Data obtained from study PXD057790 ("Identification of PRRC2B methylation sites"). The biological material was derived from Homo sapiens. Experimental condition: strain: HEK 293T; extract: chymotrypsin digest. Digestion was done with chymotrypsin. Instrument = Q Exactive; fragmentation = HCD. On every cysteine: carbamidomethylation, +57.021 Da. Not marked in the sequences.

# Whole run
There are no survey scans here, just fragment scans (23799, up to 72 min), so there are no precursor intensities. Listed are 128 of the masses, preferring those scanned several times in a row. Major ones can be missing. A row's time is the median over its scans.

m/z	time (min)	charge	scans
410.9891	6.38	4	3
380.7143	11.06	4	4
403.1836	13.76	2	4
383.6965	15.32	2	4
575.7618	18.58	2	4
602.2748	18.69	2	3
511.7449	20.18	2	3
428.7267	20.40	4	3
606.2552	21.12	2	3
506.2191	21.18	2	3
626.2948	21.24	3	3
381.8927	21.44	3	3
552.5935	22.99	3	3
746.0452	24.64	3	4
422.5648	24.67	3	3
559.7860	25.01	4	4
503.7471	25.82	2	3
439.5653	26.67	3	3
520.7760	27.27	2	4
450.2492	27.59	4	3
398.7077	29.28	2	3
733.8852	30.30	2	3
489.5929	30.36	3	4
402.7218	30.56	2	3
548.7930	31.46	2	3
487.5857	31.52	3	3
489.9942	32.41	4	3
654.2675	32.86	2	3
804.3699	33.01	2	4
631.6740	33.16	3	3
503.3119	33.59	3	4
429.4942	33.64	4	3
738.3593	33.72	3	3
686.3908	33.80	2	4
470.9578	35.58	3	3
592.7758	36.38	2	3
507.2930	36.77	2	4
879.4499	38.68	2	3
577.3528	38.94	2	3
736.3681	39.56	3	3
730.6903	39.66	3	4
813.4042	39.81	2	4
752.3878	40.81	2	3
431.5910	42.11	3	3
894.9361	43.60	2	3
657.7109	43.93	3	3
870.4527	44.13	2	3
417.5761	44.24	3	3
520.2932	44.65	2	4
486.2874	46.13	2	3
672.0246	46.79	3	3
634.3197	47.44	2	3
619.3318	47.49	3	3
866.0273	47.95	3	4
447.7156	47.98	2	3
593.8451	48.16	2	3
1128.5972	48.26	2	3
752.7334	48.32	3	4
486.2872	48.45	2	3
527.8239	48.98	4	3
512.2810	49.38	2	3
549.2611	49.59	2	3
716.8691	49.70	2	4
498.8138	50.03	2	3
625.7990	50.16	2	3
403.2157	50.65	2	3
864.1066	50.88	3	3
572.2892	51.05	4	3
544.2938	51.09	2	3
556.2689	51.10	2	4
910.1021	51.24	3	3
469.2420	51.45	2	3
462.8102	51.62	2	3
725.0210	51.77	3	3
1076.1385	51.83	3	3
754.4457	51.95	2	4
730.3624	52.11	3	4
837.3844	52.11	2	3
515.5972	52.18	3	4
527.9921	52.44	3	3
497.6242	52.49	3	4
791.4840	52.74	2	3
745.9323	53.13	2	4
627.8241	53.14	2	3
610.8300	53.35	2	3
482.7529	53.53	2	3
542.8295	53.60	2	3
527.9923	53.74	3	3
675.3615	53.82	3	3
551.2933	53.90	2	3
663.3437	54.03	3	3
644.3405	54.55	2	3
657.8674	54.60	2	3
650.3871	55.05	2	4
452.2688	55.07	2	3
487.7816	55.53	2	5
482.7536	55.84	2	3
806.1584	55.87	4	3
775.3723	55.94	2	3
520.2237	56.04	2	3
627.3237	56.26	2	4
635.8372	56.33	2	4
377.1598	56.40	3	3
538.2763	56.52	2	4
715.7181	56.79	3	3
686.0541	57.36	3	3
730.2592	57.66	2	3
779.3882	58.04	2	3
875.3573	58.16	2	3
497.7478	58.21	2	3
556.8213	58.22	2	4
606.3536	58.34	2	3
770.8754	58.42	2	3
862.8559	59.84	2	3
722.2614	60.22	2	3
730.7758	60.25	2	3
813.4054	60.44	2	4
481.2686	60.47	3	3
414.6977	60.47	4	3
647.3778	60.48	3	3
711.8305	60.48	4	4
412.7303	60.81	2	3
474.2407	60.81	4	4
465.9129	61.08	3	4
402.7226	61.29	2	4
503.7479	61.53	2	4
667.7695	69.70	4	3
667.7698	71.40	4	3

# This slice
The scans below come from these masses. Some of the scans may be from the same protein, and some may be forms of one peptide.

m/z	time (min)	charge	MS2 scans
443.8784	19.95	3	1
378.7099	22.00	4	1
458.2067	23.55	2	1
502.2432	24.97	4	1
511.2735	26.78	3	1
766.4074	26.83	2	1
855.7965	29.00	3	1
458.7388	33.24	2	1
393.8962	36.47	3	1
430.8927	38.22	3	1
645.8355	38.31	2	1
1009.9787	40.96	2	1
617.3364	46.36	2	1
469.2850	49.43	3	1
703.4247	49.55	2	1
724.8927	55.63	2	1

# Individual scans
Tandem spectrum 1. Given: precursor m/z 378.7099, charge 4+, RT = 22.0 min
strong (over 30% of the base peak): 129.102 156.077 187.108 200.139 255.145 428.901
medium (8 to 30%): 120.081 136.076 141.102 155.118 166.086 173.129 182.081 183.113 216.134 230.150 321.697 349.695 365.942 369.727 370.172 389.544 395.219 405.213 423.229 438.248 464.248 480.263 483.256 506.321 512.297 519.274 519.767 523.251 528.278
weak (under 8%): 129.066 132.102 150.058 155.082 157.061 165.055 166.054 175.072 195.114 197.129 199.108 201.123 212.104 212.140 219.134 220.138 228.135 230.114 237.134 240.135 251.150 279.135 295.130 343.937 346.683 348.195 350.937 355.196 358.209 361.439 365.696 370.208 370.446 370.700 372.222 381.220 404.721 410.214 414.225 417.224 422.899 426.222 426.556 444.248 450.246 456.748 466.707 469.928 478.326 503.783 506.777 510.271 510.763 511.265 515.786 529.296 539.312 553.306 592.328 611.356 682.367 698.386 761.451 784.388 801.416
Sequences that fit: no confident match

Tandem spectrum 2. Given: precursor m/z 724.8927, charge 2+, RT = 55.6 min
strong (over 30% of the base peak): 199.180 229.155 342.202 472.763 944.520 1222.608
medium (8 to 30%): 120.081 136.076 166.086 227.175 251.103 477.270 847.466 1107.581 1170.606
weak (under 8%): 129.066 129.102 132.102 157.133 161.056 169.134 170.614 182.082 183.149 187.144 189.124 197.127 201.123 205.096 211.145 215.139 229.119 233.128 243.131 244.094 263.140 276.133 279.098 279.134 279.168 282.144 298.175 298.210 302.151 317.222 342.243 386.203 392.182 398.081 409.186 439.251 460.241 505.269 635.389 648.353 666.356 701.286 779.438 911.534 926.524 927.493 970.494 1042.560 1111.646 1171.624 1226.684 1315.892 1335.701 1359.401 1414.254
Sequences that fit:
  LLDYPPDRVTLF, very strong, 99%
Protein: Multifunctional procollagen lysine hydroxylase and glycosyltransferase LH3 (PLOD3, O60568)
Explained peaks:
  120.08 Imm-F
  136.08 Imm-Y
  166.09 y1
  187.14 internal TL-CO
  197.13 internal TL-H2O
  199.18 a2
  201.12 internal VT
  215.14 internal TL
  227.18 b2
  229.12 internal LD
  251.10 internal DY-CO
  279.10 internal DY
  279.17 y2
  342.20 b3
  392.18 internal LDY
  472.76 y8++
  477.27 a4
  505.27 b4
  635.39 y5
  666.36 internal PPDRVT
  847.47 y7
  927.49 y8-NH3
  944.52 y8
  970.49 b8
  1107.58 y9
  1170.61 b10
  1222.61 y10
  1335.70 y11

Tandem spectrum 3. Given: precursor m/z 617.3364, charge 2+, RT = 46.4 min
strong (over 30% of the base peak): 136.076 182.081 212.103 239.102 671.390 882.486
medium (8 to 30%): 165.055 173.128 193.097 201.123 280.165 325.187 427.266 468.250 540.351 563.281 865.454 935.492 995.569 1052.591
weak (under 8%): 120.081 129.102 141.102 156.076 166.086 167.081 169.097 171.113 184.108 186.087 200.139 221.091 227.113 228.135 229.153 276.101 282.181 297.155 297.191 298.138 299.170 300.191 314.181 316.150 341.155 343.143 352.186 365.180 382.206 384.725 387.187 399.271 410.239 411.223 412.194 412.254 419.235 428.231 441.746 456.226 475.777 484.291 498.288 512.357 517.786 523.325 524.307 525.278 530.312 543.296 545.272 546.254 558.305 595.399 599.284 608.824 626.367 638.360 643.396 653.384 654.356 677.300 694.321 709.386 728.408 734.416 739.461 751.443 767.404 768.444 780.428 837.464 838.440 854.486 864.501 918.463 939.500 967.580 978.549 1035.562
Sequences that fit:
  KGQILMPNIGY, very strong, 99%
Protein: Large ribosomal subunit protein eL32 (RPL32, P62910)
Explained peaks:
  136.08 Imm-Y
  169.10 b2-NH3
  171.11 internal IG
  182.08 y1
  184.11 internal PN-CO
  186.09 internal GQ
  200.14 internal NI-CO
  212.10 internal PN
  221.09 y2-H2O
  228.14 internal NI
  239.10 y2
  297.16 b3-NH3
  299.17 internal GQI
  314.18 b3
  325.19 internal PNI
  343.14 internal MPN
  352.19 y3
  382.21 internal PNIG
  384.73 b7++
  399.27 a4
  410.24 b4-NH3
  412.25 internal GQIL
  427.27 b4
  441.75 b8++
  456.23 internal LMPN
  498.29 b9++
  512.36 a5
  523.33 b5-NH3
  540.35 b5
  546.25 y5-NH3
  563.28 y5
  608.82 prec-NH3++
  643.40 a6
  653.38 b6-H2O
  671.39 b6
  677.30 y6-NH3
  694.32 y6
  768.44 b7
  854.49 a8
  865.45 b8-NH3
  882.49 b8
  967.58 a9
  978.55 b9-NH3
  995.57 b9
  1035.56 b10-NH3
  1052.59 b10

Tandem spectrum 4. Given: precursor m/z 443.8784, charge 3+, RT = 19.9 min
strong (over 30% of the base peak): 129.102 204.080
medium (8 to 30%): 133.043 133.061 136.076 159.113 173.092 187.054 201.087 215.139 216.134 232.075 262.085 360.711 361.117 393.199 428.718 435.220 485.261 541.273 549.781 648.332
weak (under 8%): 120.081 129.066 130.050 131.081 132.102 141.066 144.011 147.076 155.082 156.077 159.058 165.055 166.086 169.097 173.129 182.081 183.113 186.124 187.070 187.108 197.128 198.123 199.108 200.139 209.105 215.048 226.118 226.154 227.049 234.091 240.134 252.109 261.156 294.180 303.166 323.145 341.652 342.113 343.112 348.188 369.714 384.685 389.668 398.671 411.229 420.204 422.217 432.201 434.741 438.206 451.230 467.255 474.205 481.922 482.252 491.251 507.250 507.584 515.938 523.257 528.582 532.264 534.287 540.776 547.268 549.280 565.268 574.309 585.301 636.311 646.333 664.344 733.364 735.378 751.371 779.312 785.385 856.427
Sequences that fit:
  CAEIAHNVSSKN, very strong, 99%
Protein: Large ribosomal subunit protein eL32 (RPL32, P62910)
Explained peaks:
  131.08 y2++
  133.04 a1
  133.06 y1
  166.09 y3-NH3++
  204.08 a2
  232.08 b2
  261.16 y2
  303.17 internal SSK
  323.15 internal AHN
  341.65 b6++
  348.19 y3
  361.12 b3
  384.69 y7-NH3++
  389.67 b7-H2O++
  393.20 y7++
  398.67 b7++
  420.20 y8-NH3++
  422.22 internal AHNV
  428.72 y8++
  435.22 y4
  438.21 prec-NH3+++
  451.23 internal EIAH
  474.21 b4
  485.26 y9++
  534.29 y5
  540.78 y10-H2O++
  541.27 y10-NH3++
  549.78 y10++
  585.30 y11++
  648.33 y6
  779.31 b7-NH3
  785.39 y7
  856.43 y8

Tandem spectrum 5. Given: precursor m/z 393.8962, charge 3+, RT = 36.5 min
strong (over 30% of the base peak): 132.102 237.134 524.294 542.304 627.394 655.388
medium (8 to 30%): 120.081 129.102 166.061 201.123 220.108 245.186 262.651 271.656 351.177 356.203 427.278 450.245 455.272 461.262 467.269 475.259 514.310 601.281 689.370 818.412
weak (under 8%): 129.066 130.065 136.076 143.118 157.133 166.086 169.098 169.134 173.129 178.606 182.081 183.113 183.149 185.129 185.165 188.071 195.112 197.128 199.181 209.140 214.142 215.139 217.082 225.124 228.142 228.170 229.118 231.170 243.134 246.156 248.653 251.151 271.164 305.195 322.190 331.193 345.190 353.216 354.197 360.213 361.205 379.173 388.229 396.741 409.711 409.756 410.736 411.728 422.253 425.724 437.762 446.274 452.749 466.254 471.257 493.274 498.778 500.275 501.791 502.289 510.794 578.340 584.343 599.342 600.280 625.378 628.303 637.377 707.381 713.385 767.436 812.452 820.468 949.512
Sequences that fit:
  VHNVKELEVL, very strong, 99%
Protein: Large ribosomal subunit protein eL32 (RPL32, P62910)
Explained peaks:
  132.10 y1
  209.14 a2
  231.17 y2
  237.13 b2
  345.19 b6-H2O++
  351.18 b3
  354.20 b6++
  360.21 y3
  410.74 b7++
  422.25 a4
  450.25 b4
  466.25 b8-H2O++
  471.26 internal NVKE
  475.26 b8++
  500.28 internal KELE
  578.34 b5
  689.37 b6-H2O
  707.38 b6
  820.47 b7
  949.51 b8

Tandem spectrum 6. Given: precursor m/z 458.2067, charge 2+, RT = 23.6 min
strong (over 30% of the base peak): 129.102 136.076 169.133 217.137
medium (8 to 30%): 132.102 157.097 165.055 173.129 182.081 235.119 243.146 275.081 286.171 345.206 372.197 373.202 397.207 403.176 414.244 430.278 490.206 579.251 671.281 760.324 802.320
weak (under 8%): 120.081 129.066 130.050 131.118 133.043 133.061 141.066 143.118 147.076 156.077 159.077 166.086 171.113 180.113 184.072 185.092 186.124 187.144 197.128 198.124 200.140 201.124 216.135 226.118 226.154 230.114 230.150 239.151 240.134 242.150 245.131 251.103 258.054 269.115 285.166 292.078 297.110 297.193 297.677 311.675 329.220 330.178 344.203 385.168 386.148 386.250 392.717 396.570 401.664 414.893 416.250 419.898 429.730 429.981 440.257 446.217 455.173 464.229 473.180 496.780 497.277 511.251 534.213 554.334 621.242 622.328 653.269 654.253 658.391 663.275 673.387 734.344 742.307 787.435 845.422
Sequences that fit:
  LMCNKSY, very strong, 98%
Protein: Large ribosomal subunit protein eL32 (RPL32, P62910)
Explained peaks:
  133.04 Imm-C(cam)
  136.08 Imm-Y
  182.08 y1
  217.14 a2
  245.13 b2
  251.10 y2-H2O
  269.12 y2
  330.18 internal NKS
  397.21 y3
  401.66 y6++
  403.18 internal CNK
  490.21 internal CNKS
  511.25 y4
  534.21 internal MCNK
  653.27 y5-H2O
  654.25 y5-NH3
  671.28 y5
  802.32 y6

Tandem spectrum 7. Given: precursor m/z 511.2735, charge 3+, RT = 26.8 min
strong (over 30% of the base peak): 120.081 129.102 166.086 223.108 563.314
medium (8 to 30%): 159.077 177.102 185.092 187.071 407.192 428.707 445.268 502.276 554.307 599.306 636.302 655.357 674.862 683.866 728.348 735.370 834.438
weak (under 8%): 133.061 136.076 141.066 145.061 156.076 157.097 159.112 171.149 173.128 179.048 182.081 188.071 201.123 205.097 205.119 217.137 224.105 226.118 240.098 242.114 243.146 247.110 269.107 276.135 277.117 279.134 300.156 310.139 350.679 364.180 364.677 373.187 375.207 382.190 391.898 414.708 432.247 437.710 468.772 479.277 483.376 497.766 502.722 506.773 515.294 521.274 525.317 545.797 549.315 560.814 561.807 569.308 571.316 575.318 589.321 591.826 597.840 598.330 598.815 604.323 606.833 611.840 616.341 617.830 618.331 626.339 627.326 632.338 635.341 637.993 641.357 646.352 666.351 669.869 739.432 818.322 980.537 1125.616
Sequences that fit:
  GSNKKTKHMLPSGF, very strong, 99%
Protein: Large ribosomal subunit protein eL32 (RPL32, P62910)
Explained peaks:
  120.08 Imm-F
  145.06 b2
  157.10 internal PS-CO
  166.09 y1
  185.09 internal PS
  205.10 y2-H2O
  223.11 y2
  224.11 internal PSG-H2O
  242.11 internal PSG
  243.15 internal NK
  269.11 internal HM
  310.14 y3
  382.19 internal HML
  407.19 y4
  432.25 b8-H2O++
  497.77 b9-H2O++
  506.77 b9++
  515.29 b5
  554.31 b10-H2O++
  563.31 b10++
  598.33 b6-H2O
  611.84 b11++
  616.34 b6
  646.35 b12-H2O++
  655.36 b12++
  674.86 b13-H2O++
  683.87 b13++
  1125.62 b10

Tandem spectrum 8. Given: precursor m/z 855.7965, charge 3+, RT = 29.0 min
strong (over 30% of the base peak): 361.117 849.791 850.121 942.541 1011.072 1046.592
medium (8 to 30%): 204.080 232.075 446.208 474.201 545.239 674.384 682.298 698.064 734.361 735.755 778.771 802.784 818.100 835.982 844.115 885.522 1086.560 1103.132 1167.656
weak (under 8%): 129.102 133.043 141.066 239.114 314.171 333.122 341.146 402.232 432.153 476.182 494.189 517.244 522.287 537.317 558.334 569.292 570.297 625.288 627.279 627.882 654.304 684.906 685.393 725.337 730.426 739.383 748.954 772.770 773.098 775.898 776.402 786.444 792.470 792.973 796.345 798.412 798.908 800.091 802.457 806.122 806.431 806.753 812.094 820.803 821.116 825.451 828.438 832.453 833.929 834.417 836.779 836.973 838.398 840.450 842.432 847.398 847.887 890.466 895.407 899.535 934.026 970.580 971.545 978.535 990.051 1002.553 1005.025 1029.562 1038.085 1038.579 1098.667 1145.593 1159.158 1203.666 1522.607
Compared with scan 4, this peptide measures about 1235.75 Da heavier. Shared peaks include that scan's b2, b3 and b4. Moved by the same mass, divided by the ion's charge: that scan's y2++ to 748.95 (y13++ here), y7++ to 1011.07 (y18++ here), y8++ to 1046.59 (y19++ here), y9++ to 1103.13 (y20++ here), y10++ to 1167.66 (y21++ here).
Sequences that fit:
  CAEIAHNVSSKNRKAIVERAAQL, very strong, 99%
Protein: Large ribosomal subunit protein eL32 (RPL32, P62910)
Explained peaks:
  133.04 a1
  204.08 a2
  232.08 b2
  314.17 y3-NH3
  333.12 a3
  361.12 b3
  402.23 y4
  446.21 a4
  474.20 b4
  517.24 a5
  545.24 b5
  558.33 y5
  627.88 y11++
  654.30 a6
  682.30 b6
  684.91 y12++
  734.36 b13++
  735.76 y20+++
  748.95 y13++
  778.77 y21+++
  786.44 y7
  792.47 y14++
  792.97 y14++ isotope
  796.35 b7
  798.41 b14++
  798.91 b14++ isotope
  833.93 b15++
  835.98 y15++
  849.79 prec-H2O+++
  850.12 prec-NH3+++
  885.52 y16++
  890.47 b16++
  895.41 b8
  899.54 y8
  934.03 y17-NH3++
  942.54 y17++
  970.58 y9
  1002.55 y18-NH3++
  1011.07 y18++
  1038.09 y19-NH3++
  1038.58 y19-NH3++ isotope
  1046.59 y19++
  1098.67 y10
  1103.13 y20++
  1167.66 y21++

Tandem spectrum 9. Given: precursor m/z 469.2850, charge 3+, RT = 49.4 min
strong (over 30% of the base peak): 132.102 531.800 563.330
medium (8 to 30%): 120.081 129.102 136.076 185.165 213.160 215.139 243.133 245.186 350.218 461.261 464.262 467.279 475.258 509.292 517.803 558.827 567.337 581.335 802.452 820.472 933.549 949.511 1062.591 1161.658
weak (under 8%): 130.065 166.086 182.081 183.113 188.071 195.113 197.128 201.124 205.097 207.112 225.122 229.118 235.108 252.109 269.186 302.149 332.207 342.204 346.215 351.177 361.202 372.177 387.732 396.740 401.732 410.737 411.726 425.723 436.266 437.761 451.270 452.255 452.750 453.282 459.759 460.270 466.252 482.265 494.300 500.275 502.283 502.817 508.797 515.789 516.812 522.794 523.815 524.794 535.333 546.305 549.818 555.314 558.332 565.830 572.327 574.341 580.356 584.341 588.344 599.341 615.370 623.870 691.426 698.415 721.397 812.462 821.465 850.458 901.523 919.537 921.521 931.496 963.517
Against scan 5, this peptide measures about 226.17 Da heavier. Recurring here: that scan's y1. Moved by the same mass, divided by the ion's charge: scan 5's b6 to 933.55 (b8 here), b6++ to 467.28 (b8++ here).
Sequences that fit:
  LVHNVKELEVLL, very strong, 99%
Protein: Large ribosomal subunit protein eL32 (RPL32, P62910)
Explained peaks:
  132.10 y1
  185.17 a2
  201.12 internal EV-CO
  213.16 b2
  215.14 internal EL-CO
  225.12 internal EL-H2O
  229.12 internal EV
  243.13 internal EL
  245.19 y2
  252.11 internal HN
  332.21 b3-H2O
  342.20 internal LEV
  346.22 b6++
  350.22 b3
  351.18 internal VHN
  372.18 internal ELE
  401.73 b7-H2O++
  410.74 b7++
  436.27 a4
  464.26 b4
  467.28 b8++
  522.79 b9-H2O++
  531.80 b9++
  535.33 a5
  546.31 b5-NH3
  563.33 b5
  572.33 b10-H2O++
  581.34 b10++
  588.34 y10-H2O++
  691.43 b6
  802.45 b7-H2O
  820.47 b7
  933.55 b8
  1062.59 b9
  1161.66 b10

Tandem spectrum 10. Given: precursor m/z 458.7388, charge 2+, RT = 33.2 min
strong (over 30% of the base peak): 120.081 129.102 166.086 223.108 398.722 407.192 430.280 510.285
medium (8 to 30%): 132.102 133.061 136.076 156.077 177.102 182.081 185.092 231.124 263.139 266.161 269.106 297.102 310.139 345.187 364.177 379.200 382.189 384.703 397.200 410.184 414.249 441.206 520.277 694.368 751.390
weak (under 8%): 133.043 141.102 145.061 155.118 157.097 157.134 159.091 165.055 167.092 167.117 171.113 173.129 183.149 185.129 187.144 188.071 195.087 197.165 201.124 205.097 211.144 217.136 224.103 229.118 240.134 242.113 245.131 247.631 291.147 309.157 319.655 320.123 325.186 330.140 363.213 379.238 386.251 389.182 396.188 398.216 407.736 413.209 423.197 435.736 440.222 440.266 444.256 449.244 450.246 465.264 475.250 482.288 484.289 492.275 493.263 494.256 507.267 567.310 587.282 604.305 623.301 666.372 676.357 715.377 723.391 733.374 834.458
Against scan 7, this peptide measures about 615.34 Da lighter. The peaks in common include scan 7's y1, y2, y3 and y4. Moved by the same mass: that scan's b10 to 510.29 (b4 here).
Sequences that fit:
  KHMLPSGF, very strong, 99%
Protein: Large ribosomal subunit protein eL32 (RPL32, P62910)
Explained peaks:
  120.08 Imm-F
  145.06 internal SG
  157.10 internal PS-CO
  166.09 y1
  167.09 y1 isotope
  183.15 internal LP-CO
  185.09 internal PS
  205.10 y2-H2O
  211.14 internal LP
  217.14 internal ML-CO
  223.11 y2
  224.10 internal PSG-H2O
  242.11 internal PSG
  245.13 internal ML
  266.16 b2
  269.11 internal HM
  310.14 y3
  382.19 internal HML
  389.18 y4-H2O
  397.20 b3
  407.19 y4
  482.29 a4
  492.28 b4-H2O
  493.26 b4-NH3
  510.29 b4
  520.28 y5
  666.37 a6
  676.36 b6-H2O
  694.37 b6
  733.37 b7-H2O
  751.39 b7

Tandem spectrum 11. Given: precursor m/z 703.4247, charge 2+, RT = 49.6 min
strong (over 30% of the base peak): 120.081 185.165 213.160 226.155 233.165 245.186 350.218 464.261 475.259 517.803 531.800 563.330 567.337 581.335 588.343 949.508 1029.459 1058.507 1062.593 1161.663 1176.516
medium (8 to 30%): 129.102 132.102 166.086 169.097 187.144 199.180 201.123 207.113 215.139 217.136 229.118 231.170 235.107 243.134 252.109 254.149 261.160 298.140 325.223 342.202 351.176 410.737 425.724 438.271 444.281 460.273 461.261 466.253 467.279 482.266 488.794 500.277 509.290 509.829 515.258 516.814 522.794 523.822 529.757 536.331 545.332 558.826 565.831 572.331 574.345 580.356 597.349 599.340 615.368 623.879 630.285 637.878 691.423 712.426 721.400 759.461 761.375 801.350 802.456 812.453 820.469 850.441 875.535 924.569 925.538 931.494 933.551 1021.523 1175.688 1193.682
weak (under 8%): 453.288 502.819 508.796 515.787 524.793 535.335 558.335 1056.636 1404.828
The same neutral mass as scan 9, in a different charge state and at about the same time. Recurring here: that scan's b8, b8++, b9, b9++, b10, b10++, y1 and y2.
Sequences that fit:
  LVHNVKELEVLL, very strong, 99%
Protein: Large ribosomal subunit protein eL32 (RPL32, P62910)
Explained peaks:
  132.10 y1
  185.17 a2
  201.12 internal EV-CO
  213.16 b2
  215.14 internal EL-CO
  229.12 internal EV
  243.13 internal EL
  245.19 y2
  252.11 internal HN
  342.20 internal LEV
  350.22 b3
  351.18 internal VHN
  410.74 b7++
  464.26 b4
  467.28 b8++
  522.79 b9-H2O++
  531.80 b9++
  535.34 a5
  563.33 b5
  572.33 b10-H2O++
  581.34 b10++
  588.34 y10-H2O++
  597.35 y10++
  637.88 b11++
  691.42 b6
  802.46 b7-H2O
  820.47 b7
  924.57 y8-H2O
  933.55 b8
  1056.64 y9
  1062.59 b9
  1161.66 b10
  1193.68 y10

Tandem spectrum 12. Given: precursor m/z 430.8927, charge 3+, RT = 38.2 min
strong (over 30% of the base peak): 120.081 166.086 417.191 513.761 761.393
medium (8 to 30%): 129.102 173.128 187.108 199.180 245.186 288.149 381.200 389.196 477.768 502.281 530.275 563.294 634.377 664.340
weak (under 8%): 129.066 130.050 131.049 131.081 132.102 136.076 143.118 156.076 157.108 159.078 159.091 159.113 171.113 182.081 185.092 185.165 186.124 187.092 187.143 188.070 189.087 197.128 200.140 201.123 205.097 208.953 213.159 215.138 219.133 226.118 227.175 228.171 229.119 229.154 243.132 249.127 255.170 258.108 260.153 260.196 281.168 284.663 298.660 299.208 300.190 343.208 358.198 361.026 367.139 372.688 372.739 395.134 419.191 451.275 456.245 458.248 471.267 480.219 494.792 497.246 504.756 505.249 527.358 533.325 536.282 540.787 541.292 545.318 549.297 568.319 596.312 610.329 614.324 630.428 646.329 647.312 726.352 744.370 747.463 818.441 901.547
Sequences that fit:
  RMELPQRDVF, very strong, 99%
Protein: Multifunctional procollagen lysine hydroxylase and glycosyltransferase LH3 (PLOD3, O60568)
Explained peaks:
  120.08 Imm-F
  166.09 y1
  215.14 internal EL-CO
  226.12 internal PQ
  243.13 internal EL
  260.15 a2
  288.15 b2
  372.69 y6-NH3++
  381.20 y6++
  389.20 a3
  417.19 b3
  456.25 b7++
  497.25 internal PQRD
  502.28 a4
  504.76 b8-H2O++
  505.25 b8-NH3++
  513.76 b8++
  530.28 b4
  536.28 y4
  563.29 b9++
  596.31 internal PQRDV
  646.33 y5-H2O
  647.31 y5-NH3
  664.34 y5
  744.37 y6-NH3
  761.39 y6

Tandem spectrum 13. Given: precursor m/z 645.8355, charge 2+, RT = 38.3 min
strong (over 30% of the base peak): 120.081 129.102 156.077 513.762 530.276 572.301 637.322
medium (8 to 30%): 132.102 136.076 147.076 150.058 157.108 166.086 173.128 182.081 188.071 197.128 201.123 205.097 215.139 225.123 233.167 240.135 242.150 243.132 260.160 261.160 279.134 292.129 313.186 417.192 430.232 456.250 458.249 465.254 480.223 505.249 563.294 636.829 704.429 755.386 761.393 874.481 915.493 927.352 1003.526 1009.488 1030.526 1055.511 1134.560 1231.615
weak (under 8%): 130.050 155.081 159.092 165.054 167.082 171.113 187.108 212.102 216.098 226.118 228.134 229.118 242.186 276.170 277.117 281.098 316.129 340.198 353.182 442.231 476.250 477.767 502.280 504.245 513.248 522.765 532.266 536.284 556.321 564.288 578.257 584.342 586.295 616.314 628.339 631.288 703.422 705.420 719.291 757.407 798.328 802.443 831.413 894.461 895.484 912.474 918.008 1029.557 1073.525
Same neutral mass as scan 12, at another charge and at about the same time. Shared peaks include that scan's b3, b4, b7++, b8++, b9++, y1, y4 and y6.
Sequences that fit:
  RMELPQRDVF, very strong, 99%
Protein: Multifunctional procollagen lysine hydroxylase and glycosyltransferase LH3 (PLOD3, O60568)
Explained peaks:
  120.08 Imm-F
  166.09 y1
  417.19 b3
  456.25 b7++
  502.28 a4
  505.25 b8-NH3++
  513.25 b4-NH3
  513.76 b8++
  530.28 b4
  536.28 y4
  563.29 b9++
  636.83 prec-H2O++
  637.32 prec-NH3++
  755.39 b6
  761.39 y6
  874.48 y7
  894.46 b7-NH3
  1003.53 y8
  1009.49 b8-NH3
  1134.56 y9

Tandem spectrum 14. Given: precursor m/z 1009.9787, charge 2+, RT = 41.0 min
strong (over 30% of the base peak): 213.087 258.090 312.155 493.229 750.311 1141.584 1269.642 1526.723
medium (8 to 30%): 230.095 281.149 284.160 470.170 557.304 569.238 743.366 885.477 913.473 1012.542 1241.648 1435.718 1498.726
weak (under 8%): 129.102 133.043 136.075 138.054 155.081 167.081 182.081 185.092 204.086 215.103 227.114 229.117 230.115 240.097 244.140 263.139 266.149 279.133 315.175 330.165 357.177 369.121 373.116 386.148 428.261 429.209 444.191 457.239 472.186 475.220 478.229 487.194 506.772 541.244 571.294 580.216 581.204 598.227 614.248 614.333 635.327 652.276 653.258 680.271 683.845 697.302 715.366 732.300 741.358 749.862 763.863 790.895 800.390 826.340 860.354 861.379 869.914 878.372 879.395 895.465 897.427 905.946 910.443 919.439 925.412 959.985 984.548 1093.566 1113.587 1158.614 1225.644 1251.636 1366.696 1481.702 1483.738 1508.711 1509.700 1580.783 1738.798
Sequences that fit:
  SRALEGEGIVEQPCPDVY, very strong, 99%
Protein: Multifunctional procollagen lysine hydroxylase and glycosyltransferase LH3 (PLOD3, O60568)
Explained peaks:
  133.04 Imm-C(cam)
  136.08 Imm-Y
  182.08 y1
  185.09 internal PD-CO
  213.09 internal PD
  215.10 internal DV
  227.11 b2-NH3
  229.12 internal VE
  230.10 internal PC-CO
  244.14 b2
  258.09 internal PC
  263.14 y2-H2O
  281.15 y2
  312.16 internal PDV
  315.18 b3
  357.18 internal VEQ
  373.12 internal CPD
  386.15 internal QPC
  428.26 b4
  457.24 b9++
  470.17 internal PCPD
  472.19 internal CPDV
  475.22 y4-H2O
  493.23 y4
  506.77 b10++
  557.30 b5
  569.24 internal PCPDV
  571.29 b11++
  635.33 b12++
  653.26 y5
  683.85 b13++
  732.30 y6-H2O
  743.37 b7
  750.31 y6
  763.86 b14++
  800.39 b8
  860.35 y7-H2O
  869.91 b16++
  878.37 y7
  885.48 a9
  895.47 b9-H2O
  910.44 b17-H2O++
  913.47 b9
  919.44 b17++
  984.55 a10
  1012.54 b10
  1113.59 a11
  1141.58 b11
  1241.65 a12
  1251.64 b12-H2O
  1269.64 b12
  1366.70 b13
  1498.73 a14
  1508.71 b14-H2O
  1509.70 b14-NH3
  1526.72 b14
  1738.80 b16

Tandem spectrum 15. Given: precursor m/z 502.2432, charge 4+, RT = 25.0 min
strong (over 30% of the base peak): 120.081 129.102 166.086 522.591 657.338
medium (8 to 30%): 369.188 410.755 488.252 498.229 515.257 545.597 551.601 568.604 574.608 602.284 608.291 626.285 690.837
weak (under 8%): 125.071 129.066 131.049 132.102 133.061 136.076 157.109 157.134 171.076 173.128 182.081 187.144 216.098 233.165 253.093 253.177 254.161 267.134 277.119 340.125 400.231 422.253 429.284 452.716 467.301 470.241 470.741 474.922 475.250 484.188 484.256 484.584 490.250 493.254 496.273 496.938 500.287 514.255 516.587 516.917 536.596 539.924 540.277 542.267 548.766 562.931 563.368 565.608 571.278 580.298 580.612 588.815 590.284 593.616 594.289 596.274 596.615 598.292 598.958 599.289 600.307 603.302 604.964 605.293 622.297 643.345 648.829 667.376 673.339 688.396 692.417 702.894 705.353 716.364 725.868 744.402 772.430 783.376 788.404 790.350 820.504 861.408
Sequences that fit:
  RPDEQPSLRPHHDSSTF, very strong, 99%
Protein: Multifunctional procollagen lysine hydroxylase and glycosyltransferase LH3 (PLOD3, O60568)
Explained peaks:
  120.08 Imm-F
  166.09 y1
  253.09 internal HD
  254.16 b2
  267.13 y2
  340.13 internal HDS
  369.19 b3
  498.23 b4
  522.59 b13+++
  551.60 b14+++
  580.30 b10-NH3++
  580.61 b15+++
  588.82 b10++
  590.28 y10-NH3++
  598.29 a5
  626.29 b5
  648.83 b11-NH3++
  657.34 b11++
  690.84 y12++
  725.87 b12++
  783.38 b13++
  861.41 b15-H2O++

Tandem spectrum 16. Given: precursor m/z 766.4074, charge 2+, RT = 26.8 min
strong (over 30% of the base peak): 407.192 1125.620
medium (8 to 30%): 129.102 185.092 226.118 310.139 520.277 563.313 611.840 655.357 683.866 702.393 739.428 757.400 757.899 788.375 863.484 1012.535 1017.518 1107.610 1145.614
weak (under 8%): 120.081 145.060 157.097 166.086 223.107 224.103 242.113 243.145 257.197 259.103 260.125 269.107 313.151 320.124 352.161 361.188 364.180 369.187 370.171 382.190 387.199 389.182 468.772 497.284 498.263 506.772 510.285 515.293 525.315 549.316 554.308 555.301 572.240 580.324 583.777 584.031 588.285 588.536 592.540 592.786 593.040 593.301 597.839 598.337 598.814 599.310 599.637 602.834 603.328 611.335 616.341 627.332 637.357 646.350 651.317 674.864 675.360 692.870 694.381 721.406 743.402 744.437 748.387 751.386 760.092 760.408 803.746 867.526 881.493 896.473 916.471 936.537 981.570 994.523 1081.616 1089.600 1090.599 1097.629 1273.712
The same neutral mass as scan 7, at another charge and at about the same time. The peaks in common include scan 7's b10++, b11++, b12++, b13++, y1, y2, y3 and y4.
Sequences that fit:
  GSNKKTKHMLPSGF, very strong, 99%
Protein: Large ribosomal subunit protein eL32 (RPL32, P62910)
Explained peaks:
  120.08 Imm-F
  145.06 b2
  157.10 internal PS-CO
  166.09 y1
  185.09 internal PS
  223.11 y2
  224.10 internal PSG-H2O
  242.11 internal PSG
  243.15 internal NK
  257.20 internal KK
  259.10 b3
  269.11 internal HM
  310.14 y3
  369.19 b4-H2O
  370.17 b4-NH3
  382.19 internal HML
  387.20 b4
  389.18 y4-H2O
  407.19 y4
  497.28 b5-H2O
  498.26 b5-NH3
  506.77 b9++
  510.29 internal KHML
  515.29 b5
  520.28 y5
  554.31 b10-H2O++
  563.31 b10++
  599.31 b6-NH3
  602.83 b11-H2O++
  603.33 b11-NH3++
  611.84 b11++
  616.34 b6
  637.36 y11++
  646.35 b12-H2O++
  651.32 y6
  655.36 b12++
  674.86 b13-H2O++
  675.36 b13-H2O++ isotope
  683.87 b13++
  694.38 y12++
  744.44 b7
  757.40 prec-H2O++
  757.90 prec-NH3++
  788.38 y7
  863.48 b8-H2O
  881.49 b8
  916.47 y8
  994.52 b9-H2O
  1012.54 b9
  1017.52 y9
  1097.63 a10
  1107.61 b10-H2O
  1125.62 b10
  1145.61 y10
  1273.71 y11

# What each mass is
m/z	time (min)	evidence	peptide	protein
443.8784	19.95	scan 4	CAEIAHNVSSKN	RPL32
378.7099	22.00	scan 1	unassigned	-
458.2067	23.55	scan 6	LMCNKSY	RPL32
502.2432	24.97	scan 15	RPDEQPSLRPHHDSSTF	PLOD3
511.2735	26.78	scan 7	GSNKKTKHMLPSGF	RPL32
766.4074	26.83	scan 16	GSNKKTKHMLPSGF	RPL32
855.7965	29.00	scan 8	CAEIAHNVSSKNRKAIVERAAQL	RPL32
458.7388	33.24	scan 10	KHMLPSGF	RPL32
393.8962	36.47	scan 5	VHNVKELEVL	RPL32
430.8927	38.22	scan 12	RMELPQRDVF	PLOD3
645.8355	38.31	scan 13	RMELPQRDVF	PLOD3
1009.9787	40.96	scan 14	SRALEGEGIVEQPCPDVY	PLOD3
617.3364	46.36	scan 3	KGQILMPNIGY	RPL32
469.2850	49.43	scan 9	LVHNVKELEVLL	RPL32
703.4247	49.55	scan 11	LVHNVKELEVLL	RPL32
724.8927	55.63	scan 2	LLDYPPDRVTLF	PLOD3

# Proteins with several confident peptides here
- Scans 2, 12, 13, 14 and 15: 4 peptides of Multifunctional procollagen lysine hydroxylase and glycosyltransferase LH3 (PLOD3, O60568). These scans cover residues 320-331, 473-482, 550-567 and 657-673 of its 738 residues.
- Scans 3, 4, 5, 6, 7, 8, 9, 10, 11 and 16: 8 peptides of Large ribosomal subunit protein eL32 (RPL32, P62910). These scans cover residues 50-74 and 78-118 of its 135 residues.